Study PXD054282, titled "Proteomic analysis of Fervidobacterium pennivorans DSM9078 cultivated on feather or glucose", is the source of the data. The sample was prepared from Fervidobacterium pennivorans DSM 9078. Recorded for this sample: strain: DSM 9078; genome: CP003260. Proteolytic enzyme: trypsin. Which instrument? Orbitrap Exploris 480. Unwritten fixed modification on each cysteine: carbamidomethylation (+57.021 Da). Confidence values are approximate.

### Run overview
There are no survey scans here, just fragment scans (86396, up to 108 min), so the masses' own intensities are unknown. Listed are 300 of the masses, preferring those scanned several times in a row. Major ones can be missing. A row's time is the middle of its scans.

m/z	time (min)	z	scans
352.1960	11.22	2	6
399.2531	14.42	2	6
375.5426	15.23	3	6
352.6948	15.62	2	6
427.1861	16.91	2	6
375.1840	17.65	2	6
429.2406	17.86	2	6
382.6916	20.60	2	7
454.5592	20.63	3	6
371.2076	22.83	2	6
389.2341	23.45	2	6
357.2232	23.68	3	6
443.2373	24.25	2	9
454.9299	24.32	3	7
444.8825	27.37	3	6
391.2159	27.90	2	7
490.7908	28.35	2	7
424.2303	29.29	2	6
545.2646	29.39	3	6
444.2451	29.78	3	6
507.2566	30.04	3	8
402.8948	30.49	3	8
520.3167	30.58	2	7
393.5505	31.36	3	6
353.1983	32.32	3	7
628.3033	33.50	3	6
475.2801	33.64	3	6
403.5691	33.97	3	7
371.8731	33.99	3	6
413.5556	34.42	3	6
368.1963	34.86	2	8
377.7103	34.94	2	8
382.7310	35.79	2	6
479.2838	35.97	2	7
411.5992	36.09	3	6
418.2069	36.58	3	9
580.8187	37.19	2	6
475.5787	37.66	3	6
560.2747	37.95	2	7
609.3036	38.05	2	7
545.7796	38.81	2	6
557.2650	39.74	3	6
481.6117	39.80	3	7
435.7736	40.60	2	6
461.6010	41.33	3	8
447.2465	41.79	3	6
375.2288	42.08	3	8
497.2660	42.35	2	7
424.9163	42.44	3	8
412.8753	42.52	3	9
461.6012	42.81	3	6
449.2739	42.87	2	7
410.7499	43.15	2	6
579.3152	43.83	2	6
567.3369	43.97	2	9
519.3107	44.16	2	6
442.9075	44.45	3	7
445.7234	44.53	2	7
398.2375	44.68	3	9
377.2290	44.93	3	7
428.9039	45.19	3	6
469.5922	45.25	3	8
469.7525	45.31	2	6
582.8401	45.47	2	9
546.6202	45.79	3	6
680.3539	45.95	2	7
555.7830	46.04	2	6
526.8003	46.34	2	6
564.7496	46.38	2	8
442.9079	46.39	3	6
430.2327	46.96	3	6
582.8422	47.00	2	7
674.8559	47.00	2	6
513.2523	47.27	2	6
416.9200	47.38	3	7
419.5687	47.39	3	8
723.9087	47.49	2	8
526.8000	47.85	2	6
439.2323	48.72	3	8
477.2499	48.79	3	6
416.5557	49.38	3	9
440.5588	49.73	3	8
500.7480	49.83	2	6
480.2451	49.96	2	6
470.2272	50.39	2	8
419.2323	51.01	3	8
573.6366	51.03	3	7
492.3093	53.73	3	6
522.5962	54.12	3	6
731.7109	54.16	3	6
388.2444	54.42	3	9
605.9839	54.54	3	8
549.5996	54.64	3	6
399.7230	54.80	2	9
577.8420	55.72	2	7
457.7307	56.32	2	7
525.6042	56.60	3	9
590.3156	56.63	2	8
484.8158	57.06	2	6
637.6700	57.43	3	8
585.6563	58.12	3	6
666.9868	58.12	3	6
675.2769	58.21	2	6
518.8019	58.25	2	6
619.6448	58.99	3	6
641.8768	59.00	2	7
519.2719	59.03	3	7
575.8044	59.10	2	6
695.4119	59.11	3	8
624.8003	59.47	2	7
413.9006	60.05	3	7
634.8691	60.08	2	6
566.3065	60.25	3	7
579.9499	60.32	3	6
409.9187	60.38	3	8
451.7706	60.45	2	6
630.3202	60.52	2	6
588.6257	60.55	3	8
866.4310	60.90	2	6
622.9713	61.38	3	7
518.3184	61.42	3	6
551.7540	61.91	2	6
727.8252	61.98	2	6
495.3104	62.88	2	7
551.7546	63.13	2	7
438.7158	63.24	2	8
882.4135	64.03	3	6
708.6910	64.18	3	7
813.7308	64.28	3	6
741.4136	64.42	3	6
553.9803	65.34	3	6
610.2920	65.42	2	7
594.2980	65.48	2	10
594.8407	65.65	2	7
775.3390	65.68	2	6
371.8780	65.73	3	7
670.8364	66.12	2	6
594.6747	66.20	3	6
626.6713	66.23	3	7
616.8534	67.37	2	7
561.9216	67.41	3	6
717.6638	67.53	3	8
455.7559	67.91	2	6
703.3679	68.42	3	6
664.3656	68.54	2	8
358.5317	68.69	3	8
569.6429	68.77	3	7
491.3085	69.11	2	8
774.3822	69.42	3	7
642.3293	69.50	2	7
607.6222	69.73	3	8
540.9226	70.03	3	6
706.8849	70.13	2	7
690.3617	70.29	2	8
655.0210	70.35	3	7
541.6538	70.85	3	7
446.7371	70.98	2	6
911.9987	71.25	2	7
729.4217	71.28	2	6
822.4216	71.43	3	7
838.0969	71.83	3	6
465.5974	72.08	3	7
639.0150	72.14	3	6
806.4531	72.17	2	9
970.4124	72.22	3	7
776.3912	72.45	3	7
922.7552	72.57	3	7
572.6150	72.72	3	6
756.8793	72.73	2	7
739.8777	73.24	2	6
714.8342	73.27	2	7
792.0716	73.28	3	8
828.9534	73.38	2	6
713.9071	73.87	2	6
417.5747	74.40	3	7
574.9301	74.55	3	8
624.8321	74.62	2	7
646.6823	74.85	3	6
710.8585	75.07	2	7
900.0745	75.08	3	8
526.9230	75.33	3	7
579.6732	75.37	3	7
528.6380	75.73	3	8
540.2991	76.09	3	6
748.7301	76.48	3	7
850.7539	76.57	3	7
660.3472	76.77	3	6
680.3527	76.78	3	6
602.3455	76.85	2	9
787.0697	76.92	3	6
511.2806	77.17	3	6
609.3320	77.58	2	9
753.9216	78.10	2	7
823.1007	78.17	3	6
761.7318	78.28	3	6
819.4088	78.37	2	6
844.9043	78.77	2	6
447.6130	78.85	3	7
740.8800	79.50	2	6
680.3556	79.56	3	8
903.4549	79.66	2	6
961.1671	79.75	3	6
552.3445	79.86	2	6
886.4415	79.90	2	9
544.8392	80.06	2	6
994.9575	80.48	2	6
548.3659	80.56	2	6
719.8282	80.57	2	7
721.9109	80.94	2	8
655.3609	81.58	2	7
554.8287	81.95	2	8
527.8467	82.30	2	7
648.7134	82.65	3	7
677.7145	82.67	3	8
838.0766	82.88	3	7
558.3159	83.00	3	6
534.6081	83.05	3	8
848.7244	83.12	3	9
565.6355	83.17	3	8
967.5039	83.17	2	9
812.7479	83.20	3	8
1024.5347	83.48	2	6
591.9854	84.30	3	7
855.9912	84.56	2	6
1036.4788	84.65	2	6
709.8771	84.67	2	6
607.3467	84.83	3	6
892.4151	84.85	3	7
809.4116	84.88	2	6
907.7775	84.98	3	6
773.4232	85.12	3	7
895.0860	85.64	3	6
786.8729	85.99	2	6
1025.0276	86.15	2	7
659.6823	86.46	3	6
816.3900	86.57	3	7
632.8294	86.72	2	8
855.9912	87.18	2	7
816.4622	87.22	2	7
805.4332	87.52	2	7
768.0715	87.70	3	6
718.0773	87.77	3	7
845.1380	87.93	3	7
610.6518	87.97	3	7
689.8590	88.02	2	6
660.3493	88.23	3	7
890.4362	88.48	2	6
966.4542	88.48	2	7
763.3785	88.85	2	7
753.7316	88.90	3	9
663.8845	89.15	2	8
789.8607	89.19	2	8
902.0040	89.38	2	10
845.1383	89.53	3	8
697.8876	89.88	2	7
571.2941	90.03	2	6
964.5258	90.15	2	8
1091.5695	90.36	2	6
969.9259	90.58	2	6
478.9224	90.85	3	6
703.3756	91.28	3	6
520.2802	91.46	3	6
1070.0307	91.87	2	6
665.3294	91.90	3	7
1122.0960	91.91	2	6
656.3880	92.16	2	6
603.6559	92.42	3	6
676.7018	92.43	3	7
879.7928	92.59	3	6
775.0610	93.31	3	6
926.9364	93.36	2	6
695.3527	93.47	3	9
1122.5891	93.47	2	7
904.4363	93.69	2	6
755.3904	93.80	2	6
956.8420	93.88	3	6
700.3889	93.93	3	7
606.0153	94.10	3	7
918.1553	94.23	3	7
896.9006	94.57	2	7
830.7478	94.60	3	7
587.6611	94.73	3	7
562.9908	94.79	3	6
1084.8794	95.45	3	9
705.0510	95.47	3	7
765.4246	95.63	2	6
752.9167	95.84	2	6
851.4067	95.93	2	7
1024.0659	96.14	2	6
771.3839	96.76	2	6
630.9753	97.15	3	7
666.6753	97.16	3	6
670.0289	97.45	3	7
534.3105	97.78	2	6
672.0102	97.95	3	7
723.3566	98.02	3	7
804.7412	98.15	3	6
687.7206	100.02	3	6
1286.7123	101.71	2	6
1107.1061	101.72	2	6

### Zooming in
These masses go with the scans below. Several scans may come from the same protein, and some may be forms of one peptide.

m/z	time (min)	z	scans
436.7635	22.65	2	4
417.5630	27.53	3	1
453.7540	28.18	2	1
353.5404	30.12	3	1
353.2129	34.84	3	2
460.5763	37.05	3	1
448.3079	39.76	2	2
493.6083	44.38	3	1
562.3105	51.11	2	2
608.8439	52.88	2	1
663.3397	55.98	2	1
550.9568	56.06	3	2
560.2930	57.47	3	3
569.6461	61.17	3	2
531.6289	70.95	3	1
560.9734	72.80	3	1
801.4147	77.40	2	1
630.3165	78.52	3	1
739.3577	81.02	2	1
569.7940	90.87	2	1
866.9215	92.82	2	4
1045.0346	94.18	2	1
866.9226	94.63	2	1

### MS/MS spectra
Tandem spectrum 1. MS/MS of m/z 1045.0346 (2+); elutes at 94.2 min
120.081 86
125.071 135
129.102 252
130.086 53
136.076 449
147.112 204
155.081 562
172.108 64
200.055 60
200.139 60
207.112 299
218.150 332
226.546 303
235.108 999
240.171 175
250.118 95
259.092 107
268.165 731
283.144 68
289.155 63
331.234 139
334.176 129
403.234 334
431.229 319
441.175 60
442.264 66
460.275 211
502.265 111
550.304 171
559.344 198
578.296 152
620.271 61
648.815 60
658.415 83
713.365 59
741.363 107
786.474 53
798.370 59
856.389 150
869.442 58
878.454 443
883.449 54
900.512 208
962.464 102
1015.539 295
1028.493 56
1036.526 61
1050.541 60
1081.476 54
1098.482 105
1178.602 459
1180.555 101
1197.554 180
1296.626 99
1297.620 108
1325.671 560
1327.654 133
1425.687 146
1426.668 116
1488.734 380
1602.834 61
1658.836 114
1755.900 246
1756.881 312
Peaks accounted for: 147.112 -> y1, 218.150 -> y2, 331.234 -> y3, 460.275 -> y4, 559.344 -> y5, 658.415 -> y6, 786.474 -> y7, 900.512 -> y8, 1015.539 -> y9, 1178.602 -> y10, 1325.671 -> y11, 1488.734 -> y12, 1658.836 -> y14, 1755.900 -> y15, 878.454 -> y15++, 235.108 -> b2, 334.176 -> b3, 431.229 -> b4, 129.102 -> y1-H2O, 130.086 -> y1-NH3, 200.139 -> y2-H2O, 442.264 -> y4-H2O, 869.442 -> y15-H2O++, 207.112 -> a2, 403.234 -> a4, 1036.526 -> parent-NH3++, 155.081 -> internal-PG, 268.165 -> internal-AVP, 578.296 -> internal-PGLYF, 741.363 -> internal-PGLYFY, 120.081 -> F immonium, 136.076 -> Y immonium
Likeliest peptide: YAVPGLYFYDNQVVEIAK, probability 0.99

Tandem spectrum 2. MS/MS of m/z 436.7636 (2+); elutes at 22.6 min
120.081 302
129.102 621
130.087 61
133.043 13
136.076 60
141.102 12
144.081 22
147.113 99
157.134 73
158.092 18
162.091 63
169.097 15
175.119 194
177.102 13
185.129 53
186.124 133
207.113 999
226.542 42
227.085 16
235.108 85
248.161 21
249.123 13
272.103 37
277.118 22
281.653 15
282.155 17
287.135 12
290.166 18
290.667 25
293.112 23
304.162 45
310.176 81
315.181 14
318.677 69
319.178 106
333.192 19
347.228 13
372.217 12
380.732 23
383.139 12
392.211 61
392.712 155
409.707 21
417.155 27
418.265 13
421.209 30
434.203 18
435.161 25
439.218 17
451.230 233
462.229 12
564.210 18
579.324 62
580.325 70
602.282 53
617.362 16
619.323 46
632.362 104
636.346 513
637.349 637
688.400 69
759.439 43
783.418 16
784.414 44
Peaks accounted for: 147.113 -> y1, 347.228 -> y3, 418.265 -> y4, 617.362 -> y6, 688.400 -> y7, 759.439 -> y8, 185.129 -> b2, 129.102 -> y1-H2O, 130.087 -> y1-NH3, 157.134 -> a2
Likeliest peptide: LAAAQASIK, probability 0.90
Probable second peptide in the scan: SFGKFER (2+, m/z 435.73): 175.119 -> y1, 235.108 -> b2, 304.162 -> y2, 451.230 -> y3, 579.324 -> y4, 636.346 -> y5, 783.418 -> y6

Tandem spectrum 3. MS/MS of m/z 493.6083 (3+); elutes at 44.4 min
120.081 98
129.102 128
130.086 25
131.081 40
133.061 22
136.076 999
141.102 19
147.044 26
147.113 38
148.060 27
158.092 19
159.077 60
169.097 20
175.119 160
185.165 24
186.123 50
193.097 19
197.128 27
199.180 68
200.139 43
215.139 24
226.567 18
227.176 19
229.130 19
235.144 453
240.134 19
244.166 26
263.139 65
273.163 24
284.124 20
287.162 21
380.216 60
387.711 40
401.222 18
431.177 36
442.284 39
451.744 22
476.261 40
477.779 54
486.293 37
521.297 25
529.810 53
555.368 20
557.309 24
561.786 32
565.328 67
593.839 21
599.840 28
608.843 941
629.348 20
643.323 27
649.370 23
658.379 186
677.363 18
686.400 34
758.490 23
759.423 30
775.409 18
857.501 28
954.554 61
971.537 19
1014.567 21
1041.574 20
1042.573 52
Peaks accounted for: 175.119 -> y1, 486.293 -> y8++, 529.810 -> y9++, 565.328 -> y10++, 608.843 -> y11++, 658.379 -> y12++, 263.139 -> b2, 158.092 -> y1-NH3, 229.130 -> y2-NH3, 857.501 -> y7-NH3, 954.554 -> y8-NH3, 477.779 -> y8-NH3++, 521.297 -> y9-NH3++, 599.840 -> y11-H2O++, 649.370 -> y12-H2O++, 235.144 -> a2, 131.081 -> internal-SA-CO, 159.077 -> internal-SA, 197.128 -> internal-PV, 136.076 -> Y immonium
Likeliest peptide: YVSASPYRIPVAR, probability 0.99

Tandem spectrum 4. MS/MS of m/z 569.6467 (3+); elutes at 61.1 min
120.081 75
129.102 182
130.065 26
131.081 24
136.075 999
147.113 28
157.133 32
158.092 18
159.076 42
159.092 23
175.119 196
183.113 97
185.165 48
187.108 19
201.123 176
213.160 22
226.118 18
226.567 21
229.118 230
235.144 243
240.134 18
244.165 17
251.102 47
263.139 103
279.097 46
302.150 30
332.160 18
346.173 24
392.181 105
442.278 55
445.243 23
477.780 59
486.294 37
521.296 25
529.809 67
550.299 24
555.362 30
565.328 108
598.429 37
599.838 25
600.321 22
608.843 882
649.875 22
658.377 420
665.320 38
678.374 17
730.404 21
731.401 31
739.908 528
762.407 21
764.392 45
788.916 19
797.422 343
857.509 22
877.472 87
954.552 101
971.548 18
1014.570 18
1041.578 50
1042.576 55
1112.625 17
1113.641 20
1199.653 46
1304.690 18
Compared with scan 3, this peptide measures about 228.12 Da heavier. Recurring here: scan 3's y1, y8++, y9++, y10++, y11++ and y12++.
Peaks accounted for: 175.119 -> y1, 442.278 -> y4, 555.362 -> y5, 486.294 -> y8++, 529.809 -> y9++, 565.328 -> y10++, 608.843 -> y11++, 658.377 -> y12++, 739.908 -> y13++, 797.422 -> y14++, 229.118 -> b2, 392.181 -> b3, 158.092 -> y1-NH3, 954.552 -> y8-NH3, 477.780 -> y8-NH3++, 1041.578 -> y9-NH3, 521.296 -> y9-NH3++, 1112.625 -> y10-NH3, 1199.653 -> y11-NH3, 599.838 -> y11-H2O++, 788.916 -> y14-NH3++, 201.123 -> a2, 131.081 -> internal-SA-CO, 159.076 -> internal-SA, 187.108 -> internal-VS, 235.144 -> internal-YV-CO, 251.102 -> internal-DY-CO, 263.139 -> internal-YV, 279.097 -> internal-DY, 136.075 -> Y immonium, 1042.576 -> y9-NH3 M+1
Likeliest peptide: LDYVSASPYRIPVAR, probability 0.99

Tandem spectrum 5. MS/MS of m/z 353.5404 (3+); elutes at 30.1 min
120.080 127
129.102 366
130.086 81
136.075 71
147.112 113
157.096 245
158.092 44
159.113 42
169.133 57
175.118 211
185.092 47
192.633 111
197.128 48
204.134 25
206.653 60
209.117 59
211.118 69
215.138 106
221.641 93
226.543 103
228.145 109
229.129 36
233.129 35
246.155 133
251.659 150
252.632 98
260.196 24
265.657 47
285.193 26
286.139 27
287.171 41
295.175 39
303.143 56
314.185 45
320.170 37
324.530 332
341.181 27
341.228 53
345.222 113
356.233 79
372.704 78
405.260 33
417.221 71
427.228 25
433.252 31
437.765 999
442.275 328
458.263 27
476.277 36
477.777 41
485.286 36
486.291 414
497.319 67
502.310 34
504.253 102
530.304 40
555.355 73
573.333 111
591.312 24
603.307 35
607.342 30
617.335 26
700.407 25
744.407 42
Relative to scan 4, this peptide measures about 648.32 Da lighter. Recurring here: that scan's y1, y4, y5 and y8++.
Peaks accounted for: 175.118 -> y1, 246.155 -> y2, 345.222 -> y3, 442.275 -> y4, 221.641 -> y4++, 555.355 -> y5, 356.233 -> y6++, 437.765 -> y7++, 486.291 -> y8++, 324.530 -> y8+++, 185.092 -> b2, 504.253 -> b4, 252.632 -> b4++, 617.335 -> b5, 158.092 -> y1-NH3, 228.145 -> y2-H2O, 229.129 -> y2-NH3, 477.777 -> y8-NH3++, 157.096 -> a2, 169.133 -> internal-PV-CO, 197.128 -> internal-PV, 320.170 -> internal-YR, 417.221 -> internal-PYR, 433.252 -> internal-YRI, 530.304 -> internal-PYRI, 136.075 -> Y immonium
Likeliest peptide: SPYRIPVAR, probability 0.99

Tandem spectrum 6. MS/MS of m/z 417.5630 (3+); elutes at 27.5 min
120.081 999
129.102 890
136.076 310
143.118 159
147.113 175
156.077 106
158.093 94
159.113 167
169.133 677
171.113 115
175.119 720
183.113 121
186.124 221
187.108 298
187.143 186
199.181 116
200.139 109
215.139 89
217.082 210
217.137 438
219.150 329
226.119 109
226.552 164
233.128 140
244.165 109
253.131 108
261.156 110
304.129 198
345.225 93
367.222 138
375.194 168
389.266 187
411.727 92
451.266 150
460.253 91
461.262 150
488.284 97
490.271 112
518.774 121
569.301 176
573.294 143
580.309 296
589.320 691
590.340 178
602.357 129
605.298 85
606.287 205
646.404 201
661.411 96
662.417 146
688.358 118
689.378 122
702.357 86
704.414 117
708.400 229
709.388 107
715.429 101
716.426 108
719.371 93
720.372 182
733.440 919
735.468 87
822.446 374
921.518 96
Peaks accounted for: 175.119 -> y1, 451.266 -> y3, 580.309 -> y4, 708.400 -> y5, 822.446 -> y6, 411.727 -> y6++, 921.518 -> y7, 461.262 -> y7++, 518.774 -> y8++, 569.301 -> y9++, 215.139 -> b2, 158.093 -> y1-NH3, 187.143 -> a2, 136.076 -> Y immonium
Likeliest peptide: ITDVNKEYLR, probability 0.99

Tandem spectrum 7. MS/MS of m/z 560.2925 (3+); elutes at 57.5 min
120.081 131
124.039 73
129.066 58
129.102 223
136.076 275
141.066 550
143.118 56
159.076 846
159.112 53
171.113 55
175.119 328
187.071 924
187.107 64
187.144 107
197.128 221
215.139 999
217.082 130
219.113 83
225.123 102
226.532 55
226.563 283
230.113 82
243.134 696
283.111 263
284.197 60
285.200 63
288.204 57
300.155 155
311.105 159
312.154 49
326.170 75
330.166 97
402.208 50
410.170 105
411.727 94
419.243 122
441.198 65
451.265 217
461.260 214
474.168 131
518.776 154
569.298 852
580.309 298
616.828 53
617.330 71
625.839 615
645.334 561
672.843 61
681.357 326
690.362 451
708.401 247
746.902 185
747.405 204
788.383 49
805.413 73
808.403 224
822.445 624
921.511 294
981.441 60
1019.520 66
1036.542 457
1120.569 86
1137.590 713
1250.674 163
Against scan 6, the neutral mass is about 428.19 Da heavier. Shared peaks include scan 6's y4, y5, y6, y6++, y7, y7++, y8++ and y9++.
Peaks accounted for: 175.119 -> y1, 288.204 -> y2, 451.265 -> y3, 580.309 -> y4, 708.401 -> y5, 822.445 -> y6, 411.727 -> y6++, 921.511 -> y7, 461.260 -> y7++, 1036.542 -> y8, 518.776 -> y8++, 1137.590 -> y9, 569.298 -> y9++, 1250.674 -> y10, 625.839 -> y10++, 690.362 -> y11++, 746.902 -> y12++, 187.071 -> b2, 300.155 -> b3, 805.413 -> y6-NH3, 1019.520 -> y8-NH3, 1120.569 -> y9-NH3, 617.330 -> y10-NH3++, 681.357 -> y11-H2O++, 159.076 -> a2, 187.144 -> internal-IT-CO, 197.128 -> internal-IT-H2O, 215.139 -> internal-IT, 217.082 -> internal-TD, 225.123 -> internal-EL-H2O, 243.134 -> internal-EL, 312.154 -> internal-ITD-H2O, 330.166 -> internal-ITD, 136.076 -> Y immonium, 747.405 -> y12++ M+1
Likeliest peptide: GELEITDVNKEYLR, probability 0.99

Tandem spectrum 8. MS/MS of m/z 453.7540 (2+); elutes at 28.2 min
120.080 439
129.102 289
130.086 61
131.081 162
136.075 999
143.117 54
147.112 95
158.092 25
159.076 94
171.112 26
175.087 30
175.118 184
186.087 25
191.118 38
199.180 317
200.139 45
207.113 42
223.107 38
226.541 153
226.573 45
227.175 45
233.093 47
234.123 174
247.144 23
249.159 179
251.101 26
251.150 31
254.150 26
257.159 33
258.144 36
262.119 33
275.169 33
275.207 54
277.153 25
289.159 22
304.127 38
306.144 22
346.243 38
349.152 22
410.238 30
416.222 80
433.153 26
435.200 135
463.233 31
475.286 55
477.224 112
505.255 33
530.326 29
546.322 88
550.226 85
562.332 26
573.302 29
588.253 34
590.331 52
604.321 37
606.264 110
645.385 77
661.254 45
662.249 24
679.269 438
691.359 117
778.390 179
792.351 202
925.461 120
Peaks accounted for: 147.112 -> y1, 275.169 -> y2, 475.286 -> y4, 546.322 -> y5, 645.385 -> y6, 262.119 -> b2, 129.102 -> y1-H2O, 130.086 -> y1-NH3, 257.159 -> y2-H2O, 258.144 -> y2-NH3, 234.123 -> a2, 120.080 -> F immonium
Likeliest peptide: NFVATVQK, probability 0.80; none of these, probability 0.20

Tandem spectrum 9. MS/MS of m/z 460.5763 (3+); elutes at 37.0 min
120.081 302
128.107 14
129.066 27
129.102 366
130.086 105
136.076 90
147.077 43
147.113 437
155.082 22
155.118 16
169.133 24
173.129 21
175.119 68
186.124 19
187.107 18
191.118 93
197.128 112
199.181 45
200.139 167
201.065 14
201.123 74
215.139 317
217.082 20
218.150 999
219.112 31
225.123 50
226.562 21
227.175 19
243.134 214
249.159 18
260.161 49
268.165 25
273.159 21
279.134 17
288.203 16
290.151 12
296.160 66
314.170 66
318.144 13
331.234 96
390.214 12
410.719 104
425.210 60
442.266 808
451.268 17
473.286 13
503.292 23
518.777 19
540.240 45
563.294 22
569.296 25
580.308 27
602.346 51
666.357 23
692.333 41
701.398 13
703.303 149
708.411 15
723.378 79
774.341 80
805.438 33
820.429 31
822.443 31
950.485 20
Against scan 6, this peptide measures about 129.04 Da heavier. The peaks in common include that scan's y1, y3, y4, y5, y6, y8++ and y9++.
Peaks accounted for: 175.119 -> y1, 288.203 -> y2, 451.268 -> y3, 580.308 -> y4, 708.411 -> y5, 822.443 -> y6, 518.777 -> y8++, 569.296 -> y9++, 243.134 -> b2, 563.294 -> y4-NH3, 225.123 -> b2-H2O, 215.139 -> a2, 136.076 -> Y immonium
Likeliest peptide: EITDVNKEYLR, probability 0.95

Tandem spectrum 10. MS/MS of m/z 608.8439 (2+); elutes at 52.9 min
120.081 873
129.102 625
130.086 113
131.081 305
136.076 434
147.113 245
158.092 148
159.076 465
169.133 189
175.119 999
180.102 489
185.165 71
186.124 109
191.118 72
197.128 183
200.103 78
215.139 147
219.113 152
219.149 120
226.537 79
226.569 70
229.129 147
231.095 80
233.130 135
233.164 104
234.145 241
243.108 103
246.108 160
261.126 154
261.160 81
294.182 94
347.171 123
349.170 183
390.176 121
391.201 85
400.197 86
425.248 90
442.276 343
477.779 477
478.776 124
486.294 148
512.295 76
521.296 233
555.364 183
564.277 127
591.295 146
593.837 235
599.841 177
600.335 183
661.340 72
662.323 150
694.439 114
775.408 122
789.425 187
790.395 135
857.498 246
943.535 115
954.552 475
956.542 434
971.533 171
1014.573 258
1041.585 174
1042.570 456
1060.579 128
Compared with scan 5, this peptide measures about 158.07 Da heavier. The peaks in common include that scan's y1, y4, y5 and y8++. Moved by the same mass: that scan's b4 to 662.323 (b6 here), b5 to 775.408 (b7 here).
Peaks accounted for: 175.119 -> y1, 442.276 -> y4, 555.364 -> y5, 486.294 -> y8++, 159.076 -> b2, 246.108 -> b3, 662.323 -> b6, 775.408 -> b7, 971.533 -> b9, 1042.570 -> b10, 158.092 -> y1-NH3, 229.129 -> y2-NH3, 425.248 -> y4-NH3, 694.439 -> y6-NH3, 857.498 -> y7-NH3, 954.552 -> y8-NH3, 477.779 -> y8-NH3++, 1041.585 -> y9-NH3, 521.296 -> y9-NH3++, 131.081 -> a2, 943.535 -> a9, 1014.573 -> a10, 599.841 -> parent-H2O++, 600.335 -> parent-NH3++, 169.133 -> internal-PV-CO, 197.128 -> internal-PV, 136.076 -> Y immonium
Likeliest peptide: SASPYRIPVAR, probability 0.99

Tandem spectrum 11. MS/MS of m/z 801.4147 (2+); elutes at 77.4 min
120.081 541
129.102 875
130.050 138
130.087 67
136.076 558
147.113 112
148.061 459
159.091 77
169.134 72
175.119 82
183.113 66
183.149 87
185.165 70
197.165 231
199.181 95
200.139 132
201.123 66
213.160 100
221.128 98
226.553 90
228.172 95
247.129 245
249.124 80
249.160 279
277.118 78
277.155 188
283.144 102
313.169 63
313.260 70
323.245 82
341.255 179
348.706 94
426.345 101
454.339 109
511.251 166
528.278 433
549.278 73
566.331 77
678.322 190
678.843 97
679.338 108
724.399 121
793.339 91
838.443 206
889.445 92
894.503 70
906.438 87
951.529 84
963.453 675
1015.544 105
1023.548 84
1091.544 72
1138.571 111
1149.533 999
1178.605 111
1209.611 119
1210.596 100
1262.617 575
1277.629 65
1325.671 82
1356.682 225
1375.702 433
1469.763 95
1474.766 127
Against scan 1, the neutral mass is about 487.24 Da lighter. Shared peaks include that scan's y1, y9, y10 and y11.
Peaks accounted for: 147.113 -> y1, 1015.544 -> y9, 1178.605 -> y10, 1325.671 -> y11, 277.155 -> b2, 129.102 -> y1-H2O, 130.087 -> y1-NH3, 200.139 -> y2-H2O, 201.123 -> y2-NH3, 249.160 -> a2, 120.081 -> F immonium, 136.076 -> Y immonium
Likeliest peptide: LYFYDNQVVEIAK, probability 0.75; none of these, probability 0.25

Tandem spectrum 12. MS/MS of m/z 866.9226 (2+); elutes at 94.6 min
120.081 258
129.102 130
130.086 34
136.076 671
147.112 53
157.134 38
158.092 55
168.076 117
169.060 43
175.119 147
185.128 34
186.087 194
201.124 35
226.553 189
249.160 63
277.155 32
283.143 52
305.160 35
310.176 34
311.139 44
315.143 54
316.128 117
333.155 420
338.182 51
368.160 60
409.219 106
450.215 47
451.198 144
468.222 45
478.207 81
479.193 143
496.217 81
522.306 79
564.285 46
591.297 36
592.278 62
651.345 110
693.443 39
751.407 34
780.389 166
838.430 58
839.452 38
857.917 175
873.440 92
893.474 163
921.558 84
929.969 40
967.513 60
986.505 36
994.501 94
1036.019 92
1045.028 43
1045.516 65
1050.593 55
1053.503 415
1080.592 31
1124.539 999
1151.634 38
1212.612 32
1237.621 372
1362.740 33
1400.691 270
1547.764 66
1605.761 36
Peaks accounted for: 175.119 -> y1, 338.182 -> y2, 409.219 -> y3, 522.306 -> y4, 651.345 -> y5, 780.389 -> y6, 893.474 -> y7, 1053.503 -> y8, 1124.539 -> y9, 1237.621 -> y10, 1400.691 -> y11, 1547.764 -> y12, 186.087 -> b2, 333.155 -> b3, 496.217 -> b4, 168.076 -> b2-H2O, 169.060 -> b2-NH3, 315.143 -> b3-H2O, 316.128 -> b3-NH3, 478.207 -> b4-H2O, 479.193 -> b4-NH3, 591.297 -> b5-H2O, 592.278 -> b5-NH3, 158.092 -> a2, 305.160 -> a3, 468.222 -> a4, 857.917 -> parent-H2O++, 157.134 -> internal-IA-CO, 185.128 -> internal-IA, 249.160 -> internal-YI-CO, 277.155 -> internal-YI, 283.143 -> internal-FY-CO, 311.139 -> internal-FY, 368.160 -> internal-GFY, 120.081 -> F immonium, 136.076 -> Y immonium
Likeliest peptide: QGFYIACIEEIAYR, probability 0.75; QGFYIACLEEIAYR, probability 0.25
Mass alone cannot separate the I and L versions.

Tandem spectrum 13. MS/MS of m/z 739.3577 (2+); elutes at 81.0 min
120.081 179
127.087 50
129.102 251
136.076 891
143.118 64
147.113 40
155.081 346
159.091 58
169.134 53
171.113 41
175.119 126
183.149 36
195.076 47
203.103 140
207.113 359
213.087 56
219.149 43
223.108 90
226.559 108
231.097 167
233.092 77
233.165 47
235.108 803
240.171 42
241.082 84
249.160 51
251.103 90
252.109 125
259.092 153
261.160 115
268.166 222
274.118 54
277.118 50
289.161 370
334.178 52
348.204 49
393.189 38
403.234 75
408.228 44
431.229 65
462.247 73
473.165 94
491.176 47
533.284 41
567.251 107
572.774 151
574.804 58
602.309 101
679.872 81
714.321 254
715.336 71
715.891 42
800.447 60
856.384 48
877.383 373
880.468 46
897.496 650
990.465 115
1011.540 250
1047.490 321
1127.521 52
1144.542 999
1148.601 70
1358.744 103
Peaks accounted for: 175.119 -> y1, 289.161 -> y2, 567.251 -> y4, 714.321 -> y5, 877.383 -> y6, 990.465 -> y7, 1047.490 -> y8, 1144.542 -> y9, 572.774 -> y9++, 235.108 -> b2, 334.178 -> b3, 431.229 -> b4, 1127.521 -> y9-NH3, 207.113 -> a2, 403.234 -> a4, 127.087 -> internal-PG-CO, 143.118 -> internal-AV-CO, 155.081 -> internal-PG, 171.113 -> internal-AV, 268.166 -> internal-AVP, 120.081 -> F immonium, 136.076 -> Y immonium
Likeliest peptide: YAVPGLYFYDNR, probability 0.99

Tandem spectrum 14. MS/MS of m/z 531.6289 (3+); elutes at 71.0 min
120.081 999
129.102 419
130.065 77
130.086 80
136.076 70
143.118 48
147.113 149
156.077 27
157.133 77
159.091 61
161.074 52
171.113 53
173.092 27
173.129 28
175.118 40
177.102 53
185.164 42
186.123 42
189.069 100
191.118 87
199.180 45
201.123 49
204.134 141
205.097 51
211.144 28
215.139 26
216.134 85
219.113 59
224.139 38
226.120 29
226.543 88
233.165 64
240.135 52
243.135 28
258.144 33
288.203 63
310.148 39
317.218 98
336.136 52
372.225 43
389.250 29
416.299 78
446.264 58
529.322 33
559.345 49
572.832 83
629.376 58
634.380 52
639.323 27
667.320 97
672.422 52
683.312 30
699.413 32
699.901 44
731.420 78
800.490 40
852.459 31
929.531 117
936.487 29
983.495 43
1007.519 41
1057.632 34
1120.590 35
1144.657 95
Peaks accounted for: 147.113 -> y1, 204.134 -> y2, 317.218 -> y3, 446.264 -> y4, 559.345 -> y5, 800.490 -> y7, 929.531 -> y8, 1057.632 -> y9, 529.322 -> y9++, 1144.657 -> y10, 572.832 -> y10++, 629.376 -> y11++, 731.420 -> y13++, 189.069 -> b2, 336.136 -> b3, 129.102 -> y1-H2O, 130.086 -> y1-NH3, 186.123 -> y2-H2O, 161.074 -> a2, 143.118 -> internal-LG-CO, 171.113 -> internal-LG, 173.129 -> internal-IS-CO, 177.102 -> internal-GF-CO, 201.123 -> internal-IS, 205.097 -> internal-GF, 215.139 -> internal-LE-CO, 216.134 -> internal-SK, 240.135 -> internal-KE-H2O, 243.135 -> internal-LE, 258.144 -> internal-KE, 120.081 -> F immonium
Likeliest peptide: MGFISKEQLLELGK, probability 0.99

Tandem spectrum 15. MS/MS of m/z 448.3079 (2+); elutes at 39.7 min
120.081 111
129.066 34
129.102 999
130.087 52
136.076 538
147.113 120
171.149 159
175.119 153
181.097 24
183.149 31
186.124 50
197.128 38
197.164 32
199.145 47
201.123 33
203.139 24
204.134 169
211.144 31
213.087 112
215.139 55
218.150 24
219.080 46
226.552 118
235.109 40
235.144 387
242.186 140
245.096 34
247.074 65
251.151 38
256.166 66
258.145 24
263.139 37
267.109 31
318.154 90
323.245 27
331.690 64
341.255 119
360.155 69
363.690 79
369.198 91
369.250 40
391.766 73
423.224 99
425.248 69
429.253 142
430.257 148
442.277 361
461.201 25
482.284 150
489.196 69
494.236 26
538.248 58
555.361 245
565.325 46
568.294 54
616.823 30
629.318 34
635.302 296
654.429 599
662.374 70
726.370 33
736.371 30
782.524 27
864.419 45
Peaks accounted for: 175.119 -> y1, 442.277 -> y4, 555.361 -> y5, 654.429 -> y6, 782.524 -> y7, 391.766 -> y7++, 242.186 -> b2, 341.255 -> b3, 425.248 -> y4-NH3, 323.245 -> b3-H2O
Likeliest peptide: LKVIPLGR, probability 0.99

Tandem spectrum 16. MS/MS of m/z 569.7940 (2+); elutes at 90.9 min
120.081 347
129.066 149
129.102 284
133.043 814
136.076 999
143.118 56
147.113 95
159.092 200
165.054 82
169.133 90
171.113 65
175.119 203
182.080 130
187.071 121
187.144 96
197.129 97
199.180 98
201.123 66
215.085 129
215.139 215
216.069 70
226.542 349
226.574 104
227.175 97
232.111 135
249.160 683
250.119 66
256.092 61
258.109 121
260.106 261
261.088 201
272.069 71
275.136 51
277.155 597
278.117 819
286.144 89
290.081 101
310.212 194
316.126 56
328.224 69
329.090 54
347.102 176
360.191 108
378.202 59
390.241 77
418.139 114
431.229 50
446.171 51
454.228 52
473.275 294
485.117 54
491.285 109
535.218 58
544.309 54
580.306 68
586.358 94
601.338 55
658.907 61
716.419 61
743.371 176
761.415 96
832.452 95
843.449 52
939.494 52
Peaks accounted for: 278.117 -> y2, 535.218 -> y5, 277.155 -> b2, 390.241 -> b3, 491.285 -> b4, 260.106 -> y2-H2O, 446.171 -> y4-H2O, 473.275 -> b4-H2O, 586.358 -> b5-H2O, 249.160 -> a2, 258.109 -> internal-AGE, 310.212 -> internal-LLT-H2O, 328.224 -> internal-LLT, 329.090 -> internal-GEC-H2O, 347.102 -> internal-GEC, 418.139 -> internal-AGEC, 133.043 -> C(cam) immonium, 136.076 -> Y immonium
Likeliest peptide: YLLTIAGECV, probability 0.99

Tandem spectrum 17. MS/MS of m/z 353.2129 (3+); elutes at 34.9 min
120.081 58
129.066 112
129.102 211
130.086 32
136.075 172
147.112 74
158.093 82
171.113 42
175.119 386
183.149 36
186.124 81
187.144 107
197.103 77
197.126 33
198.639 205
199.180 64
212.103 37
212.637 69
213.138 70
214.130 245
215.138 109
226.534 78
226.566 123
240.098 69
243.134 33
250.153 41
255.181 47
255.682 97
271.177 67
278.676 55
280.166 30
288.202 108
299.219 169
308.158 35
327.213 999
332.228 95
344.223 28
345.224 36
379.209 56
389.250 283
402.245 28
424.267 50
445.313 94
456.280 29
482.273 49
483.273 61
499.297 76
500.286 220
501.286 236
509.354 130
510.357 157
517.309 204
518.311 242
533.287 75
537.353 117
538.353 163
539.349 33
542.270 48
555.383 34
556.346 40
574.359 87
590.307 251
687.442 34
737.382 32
Peaks accounted for: 147.112 -> y1, 332.228 -> y3, 445.313 -> y4, 574.359 -> y5, 687.442 -> y6, 344.223 -> y6++, 129.102 -> y1-H2O, 130.086 -> y1-NH3, 556.346 -> y5-H2O, 278.676 -> y5-H2O++, 456.280 -> y8-NH3++, 240.098 -> b2-H2O
Likeliest peptide: EQLLELGKK, probability 0.90
Probable second peptide in the scan: GRLPLQTLR (3+, m/z 351.89): 175.119 -> y1, 214.130 -> b2, 288.202 -> y2, 327.213 -> b3, 389.250 -> y3, 424.267 -> b4, 517.309 -> y4, 537.353 -> b5

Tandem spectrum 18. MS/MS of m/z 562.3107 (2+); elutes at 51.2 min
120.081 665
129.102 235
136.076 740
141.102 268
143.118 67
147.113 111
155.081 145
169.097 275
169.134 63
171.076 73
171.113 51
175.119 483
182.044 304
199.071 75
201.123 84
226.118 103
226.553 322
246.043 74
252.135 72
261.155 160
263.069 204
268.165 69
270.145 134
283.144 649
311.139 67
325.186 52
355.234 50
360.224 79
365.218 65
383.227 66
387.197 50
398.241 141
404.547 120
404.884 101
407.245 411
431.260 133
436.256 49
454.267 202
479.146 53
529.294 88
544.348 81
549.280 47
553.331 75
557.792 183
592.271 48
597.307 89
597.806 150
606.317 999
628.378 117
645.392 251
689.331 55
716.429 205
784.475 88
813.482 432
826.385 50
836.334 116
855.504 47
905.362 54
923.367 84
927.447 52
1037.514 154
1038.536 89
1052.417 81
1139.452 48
Peaks accounted for: 147.113 -> y1, 261.155 -> y2, 360.224 -> y3, 431.260 -> y4, 544.348 -> y5, 645.392 -> y6, 716.429 -> y7, 813.482 -> y8, 407.245 -> y8++, 311.139 -> b2, 129.102 -> y1-H2O, 398.241 -> y8-H2O++, 283.144 -> a2, 252.135 -> internal-PAT-H2O, 270.145 -> internal-PAT, 383.227 -> internal-PATI, 454.267 -> internal-PATIA, 553.331 -> internal-PATIAV, 120.081 -> F immonium, 136.076 -> Y immonium
Likeliest peptide: FYPATIAVNK, probability 0.99

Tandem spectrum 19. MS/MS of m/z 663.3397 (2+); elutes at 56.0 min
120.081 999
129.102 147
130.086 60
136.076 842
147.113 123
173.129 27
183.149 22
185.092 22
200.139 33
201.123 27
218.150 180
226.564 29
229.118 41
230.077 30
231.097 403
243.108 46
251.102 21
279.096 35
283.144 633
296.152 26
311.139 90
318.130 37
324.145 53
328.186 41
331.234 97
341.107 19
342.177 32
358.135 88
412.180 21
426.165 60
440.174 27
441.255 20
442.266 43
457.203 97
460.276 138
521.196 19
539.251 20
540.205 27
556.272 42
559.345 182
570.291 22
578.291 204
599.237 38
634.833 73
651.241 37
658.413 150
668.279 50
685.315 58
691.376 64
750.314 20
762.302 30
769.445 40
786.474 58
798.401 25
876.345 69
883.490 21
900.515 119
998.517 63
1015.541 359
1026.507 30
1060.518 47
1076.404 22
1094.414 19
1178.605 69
Relative to scan 1, this peptide measures about 763.39 Da lighter. Recurring here: scan 1's y3, y4, y5, y6, y7, y8, y9 and y10.
Peaks accounted for: 147.113 -> y1, 218.150 -> y2, 331.234 -> y3, 460.276 -> y4, 559.345 -> y5, 658.413 -> y6, 786.474 -> y7, 900.515 -> y8, 1015.541 -> y9, 1178.605 -> y10, 311.139 -> b2, 426.165 -> b3, 540.205 -> b4, 129.102 -> y1-H2O, 130.086 -> y1-NH3, 200.139 -> y2-H2O, 201.123 -> y2-NH3, 442.266 -> y4-H2O, 769.445 -> y7-NH3, 883.490 -> y8-NH3, 998.517 -> y9-NH3, 651.241 -> b5-NH3, 750.314 -> b6-NH3, 283.144 -> a2, 229.118 -> internal-VE, 230.077 -> internal-DN, 243.108 -> internal-NQ, 251.102 -> internal-YD-CO, 279.096 -> internal-YD, 328.186 -> internal-VVE, 342.177 -> internal-NQV, 358.135 -> internal-DNQ, 457.203 -> internal-DNQV, 521.196 -> internal-YDNQ, 120.081 -> F immonium, 136.076 -> Y immonium
Likeliest peptide: FYDNQVVEIAK, probability 0.99

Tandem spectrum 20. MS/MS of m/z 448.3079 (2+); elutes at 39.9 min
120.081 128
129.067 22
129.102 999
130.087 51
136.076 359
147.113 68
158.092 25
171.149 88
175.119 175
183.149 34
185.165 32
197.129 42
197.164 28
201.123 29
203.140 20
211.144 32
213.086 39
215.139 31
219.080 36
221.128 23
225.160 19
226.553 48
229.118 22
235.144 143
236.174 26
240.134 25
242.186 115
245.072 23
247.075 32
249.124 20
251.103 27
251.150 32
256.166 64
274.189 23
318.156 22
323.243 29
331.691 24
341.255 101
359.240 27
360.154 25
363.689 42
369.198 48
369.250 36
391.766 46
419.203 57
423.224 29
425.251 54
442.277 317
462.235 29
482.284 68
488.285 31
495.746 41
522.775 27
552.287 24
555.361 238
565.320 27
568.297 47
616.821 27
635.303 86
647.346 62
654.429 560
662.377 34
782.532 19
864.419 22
The same precursor as scan 15 and at about the same time. Shared peaks include scan 15's b2, b3, y1, y4, y5, y6 and y7++.
Peaks accounted for: 175.119 -> y1, 442.277 -> y4, 555.361 -> y5, 654.429 -> y6, 391.766 -> y7++, 242.186 -> b2, 341.255 -> b3, 158.092 -> y1-NH3, 425.251 -> y4-NH3, 225.160 -> b2-NH3, 323.243 -> b3-H2O
Likeliest peptide: LKVIPLGR, probability 0.99

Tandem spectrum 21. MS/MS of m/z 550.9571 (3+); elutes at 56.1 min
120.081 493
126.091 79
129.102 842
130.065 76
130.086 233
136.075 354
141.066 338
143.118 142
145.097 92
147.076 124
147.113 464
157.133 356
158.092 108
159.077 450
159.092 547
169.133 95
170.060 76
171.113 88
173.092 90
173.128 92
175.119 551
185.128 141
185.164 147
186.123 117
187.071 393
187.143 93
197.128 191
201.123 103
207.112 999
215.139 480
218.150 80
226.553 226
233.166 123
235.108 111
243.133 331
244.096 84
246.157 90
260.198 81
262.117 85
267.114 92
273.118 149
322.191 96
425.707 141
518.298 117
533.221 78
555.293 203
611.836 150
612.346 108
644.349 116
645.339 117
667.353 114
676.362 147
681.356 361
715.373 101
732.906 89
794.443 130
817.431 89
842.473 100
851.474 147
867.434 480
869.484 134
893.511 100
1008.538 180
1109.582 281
Peaks accounted for: 147.113 -> y1, 260.198 -> y2, 794.443 -> y6, 893.511 -> y7, 1008.538 -> y8, 1109.582 -> y9, 555.293 -> y9++, 611.836 -> y10++, 676.362 -> y11++, 732.906 -> y12++, 187.071 -> b2, 129.102 -> y1-H2O, 130.086 -> y1-NH3, 667.353 -> y11-H2O++, 159.077 -> a2, 136.075 -> Y immonium
Likeliest peptide: GELEITDVNKEYLK, probability 0.99

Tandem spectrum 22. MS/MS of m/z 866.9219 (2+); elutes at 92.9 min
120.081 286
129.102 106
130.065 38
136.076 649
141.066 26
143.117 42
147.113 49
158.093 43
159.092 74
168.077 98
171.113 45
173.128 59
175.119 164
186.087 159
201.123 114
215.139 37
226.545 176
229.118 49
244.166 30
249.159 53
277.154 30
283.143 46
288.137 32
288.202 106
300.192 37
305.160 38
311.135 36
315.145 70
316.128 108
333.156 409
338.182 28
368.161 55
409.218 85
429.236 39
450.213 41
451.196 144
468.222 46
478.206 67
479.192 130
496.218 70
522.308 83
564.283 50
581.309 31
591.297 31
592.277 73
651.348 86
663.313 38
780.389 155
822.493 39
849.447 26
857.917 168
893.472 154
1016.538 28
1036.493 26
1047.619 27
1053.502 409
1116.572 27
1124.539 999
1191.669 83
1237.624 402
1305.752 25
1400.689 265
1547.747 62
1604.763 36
Peaks accounted for: 175.119 -> y1, 338.182 -> y2, 409.218 -> y3, 522.308 -> y4, 651.348 -> y5, 780.389 -> y6, 893.472 -> y7, 1053.502 -> y8, 1124.539 -> y9, 1237.624 -> y10, 1400.689 -> y11, 1547.747 -> y12, 1604.763 -> y13, 186.087 -> b2, 333.156 -> b3, 496.218 -> b4, 168.077 -> b2-H2O, 315.145 -> b3-H2O, 316.128 -> b3-NH3, 478.206 -> b4-H2O, 479.192 -> b4-NH3, 591.297 -> b5-H2O, 592.277 -> b5-NH3, 663.313 -> b6-NH3, 158.093 -> a2, 305.160 -> a3, 468.222 -> a4, 857.917 -> parent-H2O++, 249.159 -> internal-YI-CO, 277.154 -> internal-YI, 368.161 -> internal-GFY, 120.081 -> F immonium, 136.076 -> Y immonium
Likeliest peptide: QGFYIACIEEIAYR, probability 0.75; QGFYIACLEEIAYR, probability 0.25
Mass alone cannot separate the I and L versions.

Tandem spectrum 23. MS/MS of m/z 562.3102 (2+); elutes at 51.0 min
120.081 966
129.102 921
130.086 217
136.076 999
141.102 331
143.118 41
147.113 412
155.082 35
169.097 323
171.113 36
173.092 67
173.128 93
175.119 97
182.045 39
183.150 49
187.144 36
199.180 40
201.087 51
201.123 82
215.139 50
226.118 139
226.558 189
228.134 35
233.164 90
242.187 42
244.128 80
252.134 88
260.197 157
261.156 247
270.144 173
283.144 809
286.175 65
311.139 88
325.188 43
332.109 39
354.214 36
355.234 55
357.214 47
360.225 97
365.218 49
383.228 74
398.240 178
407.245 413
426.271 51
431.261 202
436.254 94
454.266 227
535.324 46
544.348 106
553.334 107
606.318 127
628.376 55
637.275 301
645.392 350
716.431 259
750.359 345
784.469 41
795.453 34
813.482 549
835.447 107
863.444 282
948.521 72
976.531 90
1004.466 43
The same precursor as scan 18 and at about the same time. Shared peaks include scan 18's y2, y3, y4, y5, y6, y7, y8 and y8++.
Peaks accounted for: 147.113 -> y1, 261.156 -> y2, 360.225 -> y3, 431.261 -> y4, 544.348 -> y5, 645.392 -> y6, 716.431 -> y7, 813.482 -> y8, 407.245 -> y8++, 311.139 -> b2, 129.102 -> y1-H2O, 130.086 -> y1-NH3, 244.128 -> y2-NH3, 398.240 -> y8-H2O++, 283.144 -> a2, 141.102 -> internal-PA-CO, 143.118 -> internal-AV-CO, 155.082 -> internal-AT-H2O, 169.097 -> internal-PA, 171.113 -> internal-AV, 173.092 -> internal-AT, 187.144 -> internal-TI-CO, 215.139 -> internal-TI, 252.134 -> internal-PAT-H2O, 270.144 -> internal-PAT, 286.175 -> internal-ATI, 357.214 -> internal-ATIA, 383.228 -> internal-PATI, 454.266 -> internal-PATIA, 553.334 -> internal-PATIAV, 120.081 -> F immonium, 136.076 -> Y immonium
Likeliest peptide: FYPATIAVNK, probability 0.99

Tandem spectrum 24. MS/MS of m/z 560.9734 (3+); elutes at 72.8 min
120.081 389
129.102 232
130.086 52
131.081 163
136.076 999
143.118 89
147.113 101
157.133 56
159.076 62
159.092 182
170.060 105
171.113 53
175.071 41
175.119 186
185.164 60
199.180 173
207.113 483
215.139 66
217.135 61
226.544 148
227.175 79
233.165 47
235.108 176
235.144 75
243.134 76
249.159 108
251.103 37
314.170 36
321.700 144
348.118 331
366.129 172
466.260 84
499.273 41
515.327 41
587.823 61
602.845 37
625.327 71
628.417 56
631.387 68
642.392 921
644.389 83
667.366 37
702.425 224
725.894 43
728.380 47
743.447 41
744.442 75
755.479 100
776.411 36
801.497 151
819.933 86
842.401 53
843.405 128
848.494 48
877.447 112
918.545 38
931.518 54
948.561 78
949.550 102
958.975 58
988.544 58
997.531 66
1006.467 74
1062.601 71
Peaks accounted for: 175.119 -> y1, 631.387 -> y5, 702.425 -> y6, 801.497 -> y7, 948.561 -> y8, 1062.601 -> y9, 602.845 -> y11++, 667.366 -> y12++, 235.108 -> b2, 207.113 -> a2, 314.170 -> internal-LEA, 120.081 -> F immonium
Likeliest peptide: SFLEAANFVATVQKR, probability 0.99

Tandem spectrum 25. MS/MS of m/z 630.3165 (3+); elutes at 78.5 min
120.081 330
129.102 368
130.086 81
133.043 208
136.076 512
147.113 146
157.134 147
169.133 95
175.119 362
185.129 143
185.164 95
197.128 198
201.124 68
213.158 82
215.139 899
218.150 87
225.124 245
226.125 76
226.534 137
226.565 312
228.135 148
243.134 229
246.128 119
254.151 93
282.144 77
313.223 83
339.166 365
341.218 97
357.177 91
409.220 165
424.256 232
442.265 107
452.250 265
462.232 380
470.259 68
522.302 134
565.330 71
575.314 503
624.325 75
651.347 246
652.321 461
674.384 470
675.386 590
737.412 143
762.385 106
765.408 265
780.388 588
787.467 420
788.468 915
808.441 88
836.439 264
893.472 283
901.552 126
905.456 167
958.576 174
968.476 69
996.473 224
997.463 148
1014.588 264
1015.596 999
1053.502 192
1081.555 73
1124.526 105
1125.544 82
Peaks accounted for: 175.119 -> y1, 409.220 -> y3, 522.302 -> y4, 651.347 -> y5, 780.388 -> y6, 893.472 -> y7, 1053.502 -> y8, 652.321 -> b5, 765.408 -> b6, 836.439 -> b7, 996.473 -> b8, 624.325 -> a5, 737.412 -> a6, 808.441 -> a7, 968.476 -> a8, 120.081 -> F immonium, 133.043 -> C(cam) immonium, 136.076 -> Y immonium
Likeliest peptide: RQGFYIACIEEIAYR, probability 0.75; RQGFYIACLEEIAYR, probability 0.25
Mass alone cannot separate the I and L versions.
Probable second peptide in the scan: ELGGLLVIGTER (2+, m/z 628.86): 243.134 -> b2, 357.177 -> b4, 462.232 -> y4, 470.259 -> b5, 575.314 -> y5, 674.384 -> y6, 787.467 -> y7, 1014.588 -> y10

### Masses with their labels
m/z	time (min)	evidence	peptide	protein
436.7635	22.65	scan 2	LAAAQASIK	Pyruvate, phosphate dikinase (H9UBV4)
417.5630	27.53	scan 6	ITDVNKEYLR	Glucose-1-phosphate thymidylyltransferase (H9UCG4)
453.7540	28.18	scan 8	NFVATVQK (uncertain)	Glucose-1-phosphate thymidylyltransferase (H9UCG4), if the peptide is right
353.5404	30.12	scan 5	SPYRIPVAR	Pyruvate, phosphate dikinase (H9UBV4)
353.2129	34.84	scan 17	EQLLELGKK	Glucose-1-phosphate thymidylyltransferase (H9UCG4)
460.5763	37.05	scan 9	EITDVNKEYLR	Glucose-1-phosphate thymidylyltransferase (H9UCG4)
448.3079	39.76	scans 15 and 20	LKVIPLGR	Glucose-1-phosphate thymidylyltransferase (H9UCG4)
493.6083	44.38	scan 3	YVSASPYRIPVAR	Pyruvate, phosphate dikinase (H9UBV4)
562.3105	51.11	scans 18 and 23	FYPATIAVNK	Glucose-1-phosphate thymidylyltransferase (H9UCG4)
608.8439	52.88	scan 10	SASPYRIPVAR	Pyruvate, phosphate dikinase (H9UBV4)
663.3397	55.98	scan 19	FYDNQVVEIAK	Glucose-1-phosphate thymidylyltransferase (H9UCG4)
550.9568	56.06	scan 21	GELEITDVNKEYLK	a variant or close relative of Glucose-1-phosphate thymidylyltransferase (H9UCG4)
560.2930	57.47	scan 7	GELEITDVNKEYLR	Glucose-1-phosphate thymidylyltransferase (H9UCG4)
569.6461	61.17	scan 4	LDYVSASPYRIPVAR	Pyruvate, phosphate dikinase (H9UBV4)
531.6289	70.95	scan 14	MGFISKEQLLELGK	a variant or close relative of Glucose-1-phosphate thymidylyltransferase (H9UCG4)
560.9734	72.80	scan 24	SFLEAANFVATVQKR	Glucose-1-phosphate thymidylyltransferase (H9UCG4)
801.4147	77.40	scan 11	LYFYDNQVVEIAK (uncertain)	Glucose-1-phosphate thymidylyltransferase (H9UCG4), if the peptide is right
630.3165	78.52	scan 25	RQGFYIACIEEIAYR (I or L uncertain)	Glucose-1-phosphate thymidylyltransferase (H9UCG4)
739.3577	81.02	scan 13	YAVPGLYFYDNR	a variant or close relative of Glucose-1-phosphate thymidylyltransferase (H9UCG4)
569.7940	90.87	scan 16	YLLTIAGECV	Glucose-1-phosphate thymidylyltransferase (H9UCG4)
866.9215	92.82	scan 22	QGFYIACIEEIAYR (I or L uncertain)	Glucose-1-phosphate thymidylyltransferase (H9UCG4)
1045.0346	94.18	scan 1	YAVPGLYFYDNQVVEIAK	Glucose-1-phosphate thymidylyltransferase (H9UCG4)
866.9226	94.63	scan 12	QGFYIACIEEIAYR (I or L uncertain)	Glucose-1-phosphate thymidylyltransferase (H9UCG4)

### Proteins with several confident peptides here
- Scans 1, 6, 7, 9, 12, 13, 14, 15, 16, 17, 18, 19, 20, 21, 22, 23, 24 and 25: 15 peptides of Glucose-1-phosphate thymidylyltransferase (Ferpe_1103, H9UCG4) or of its close relatives. Scans 8 and 11 may belong here too.
- Scans 2, 3, 4, 5 and 10: 5 peptides of Pyruvate, phosphate dikinase (Ferpe_0884, H9UBV4). These scans cover residues 855-878 of its 881 residues.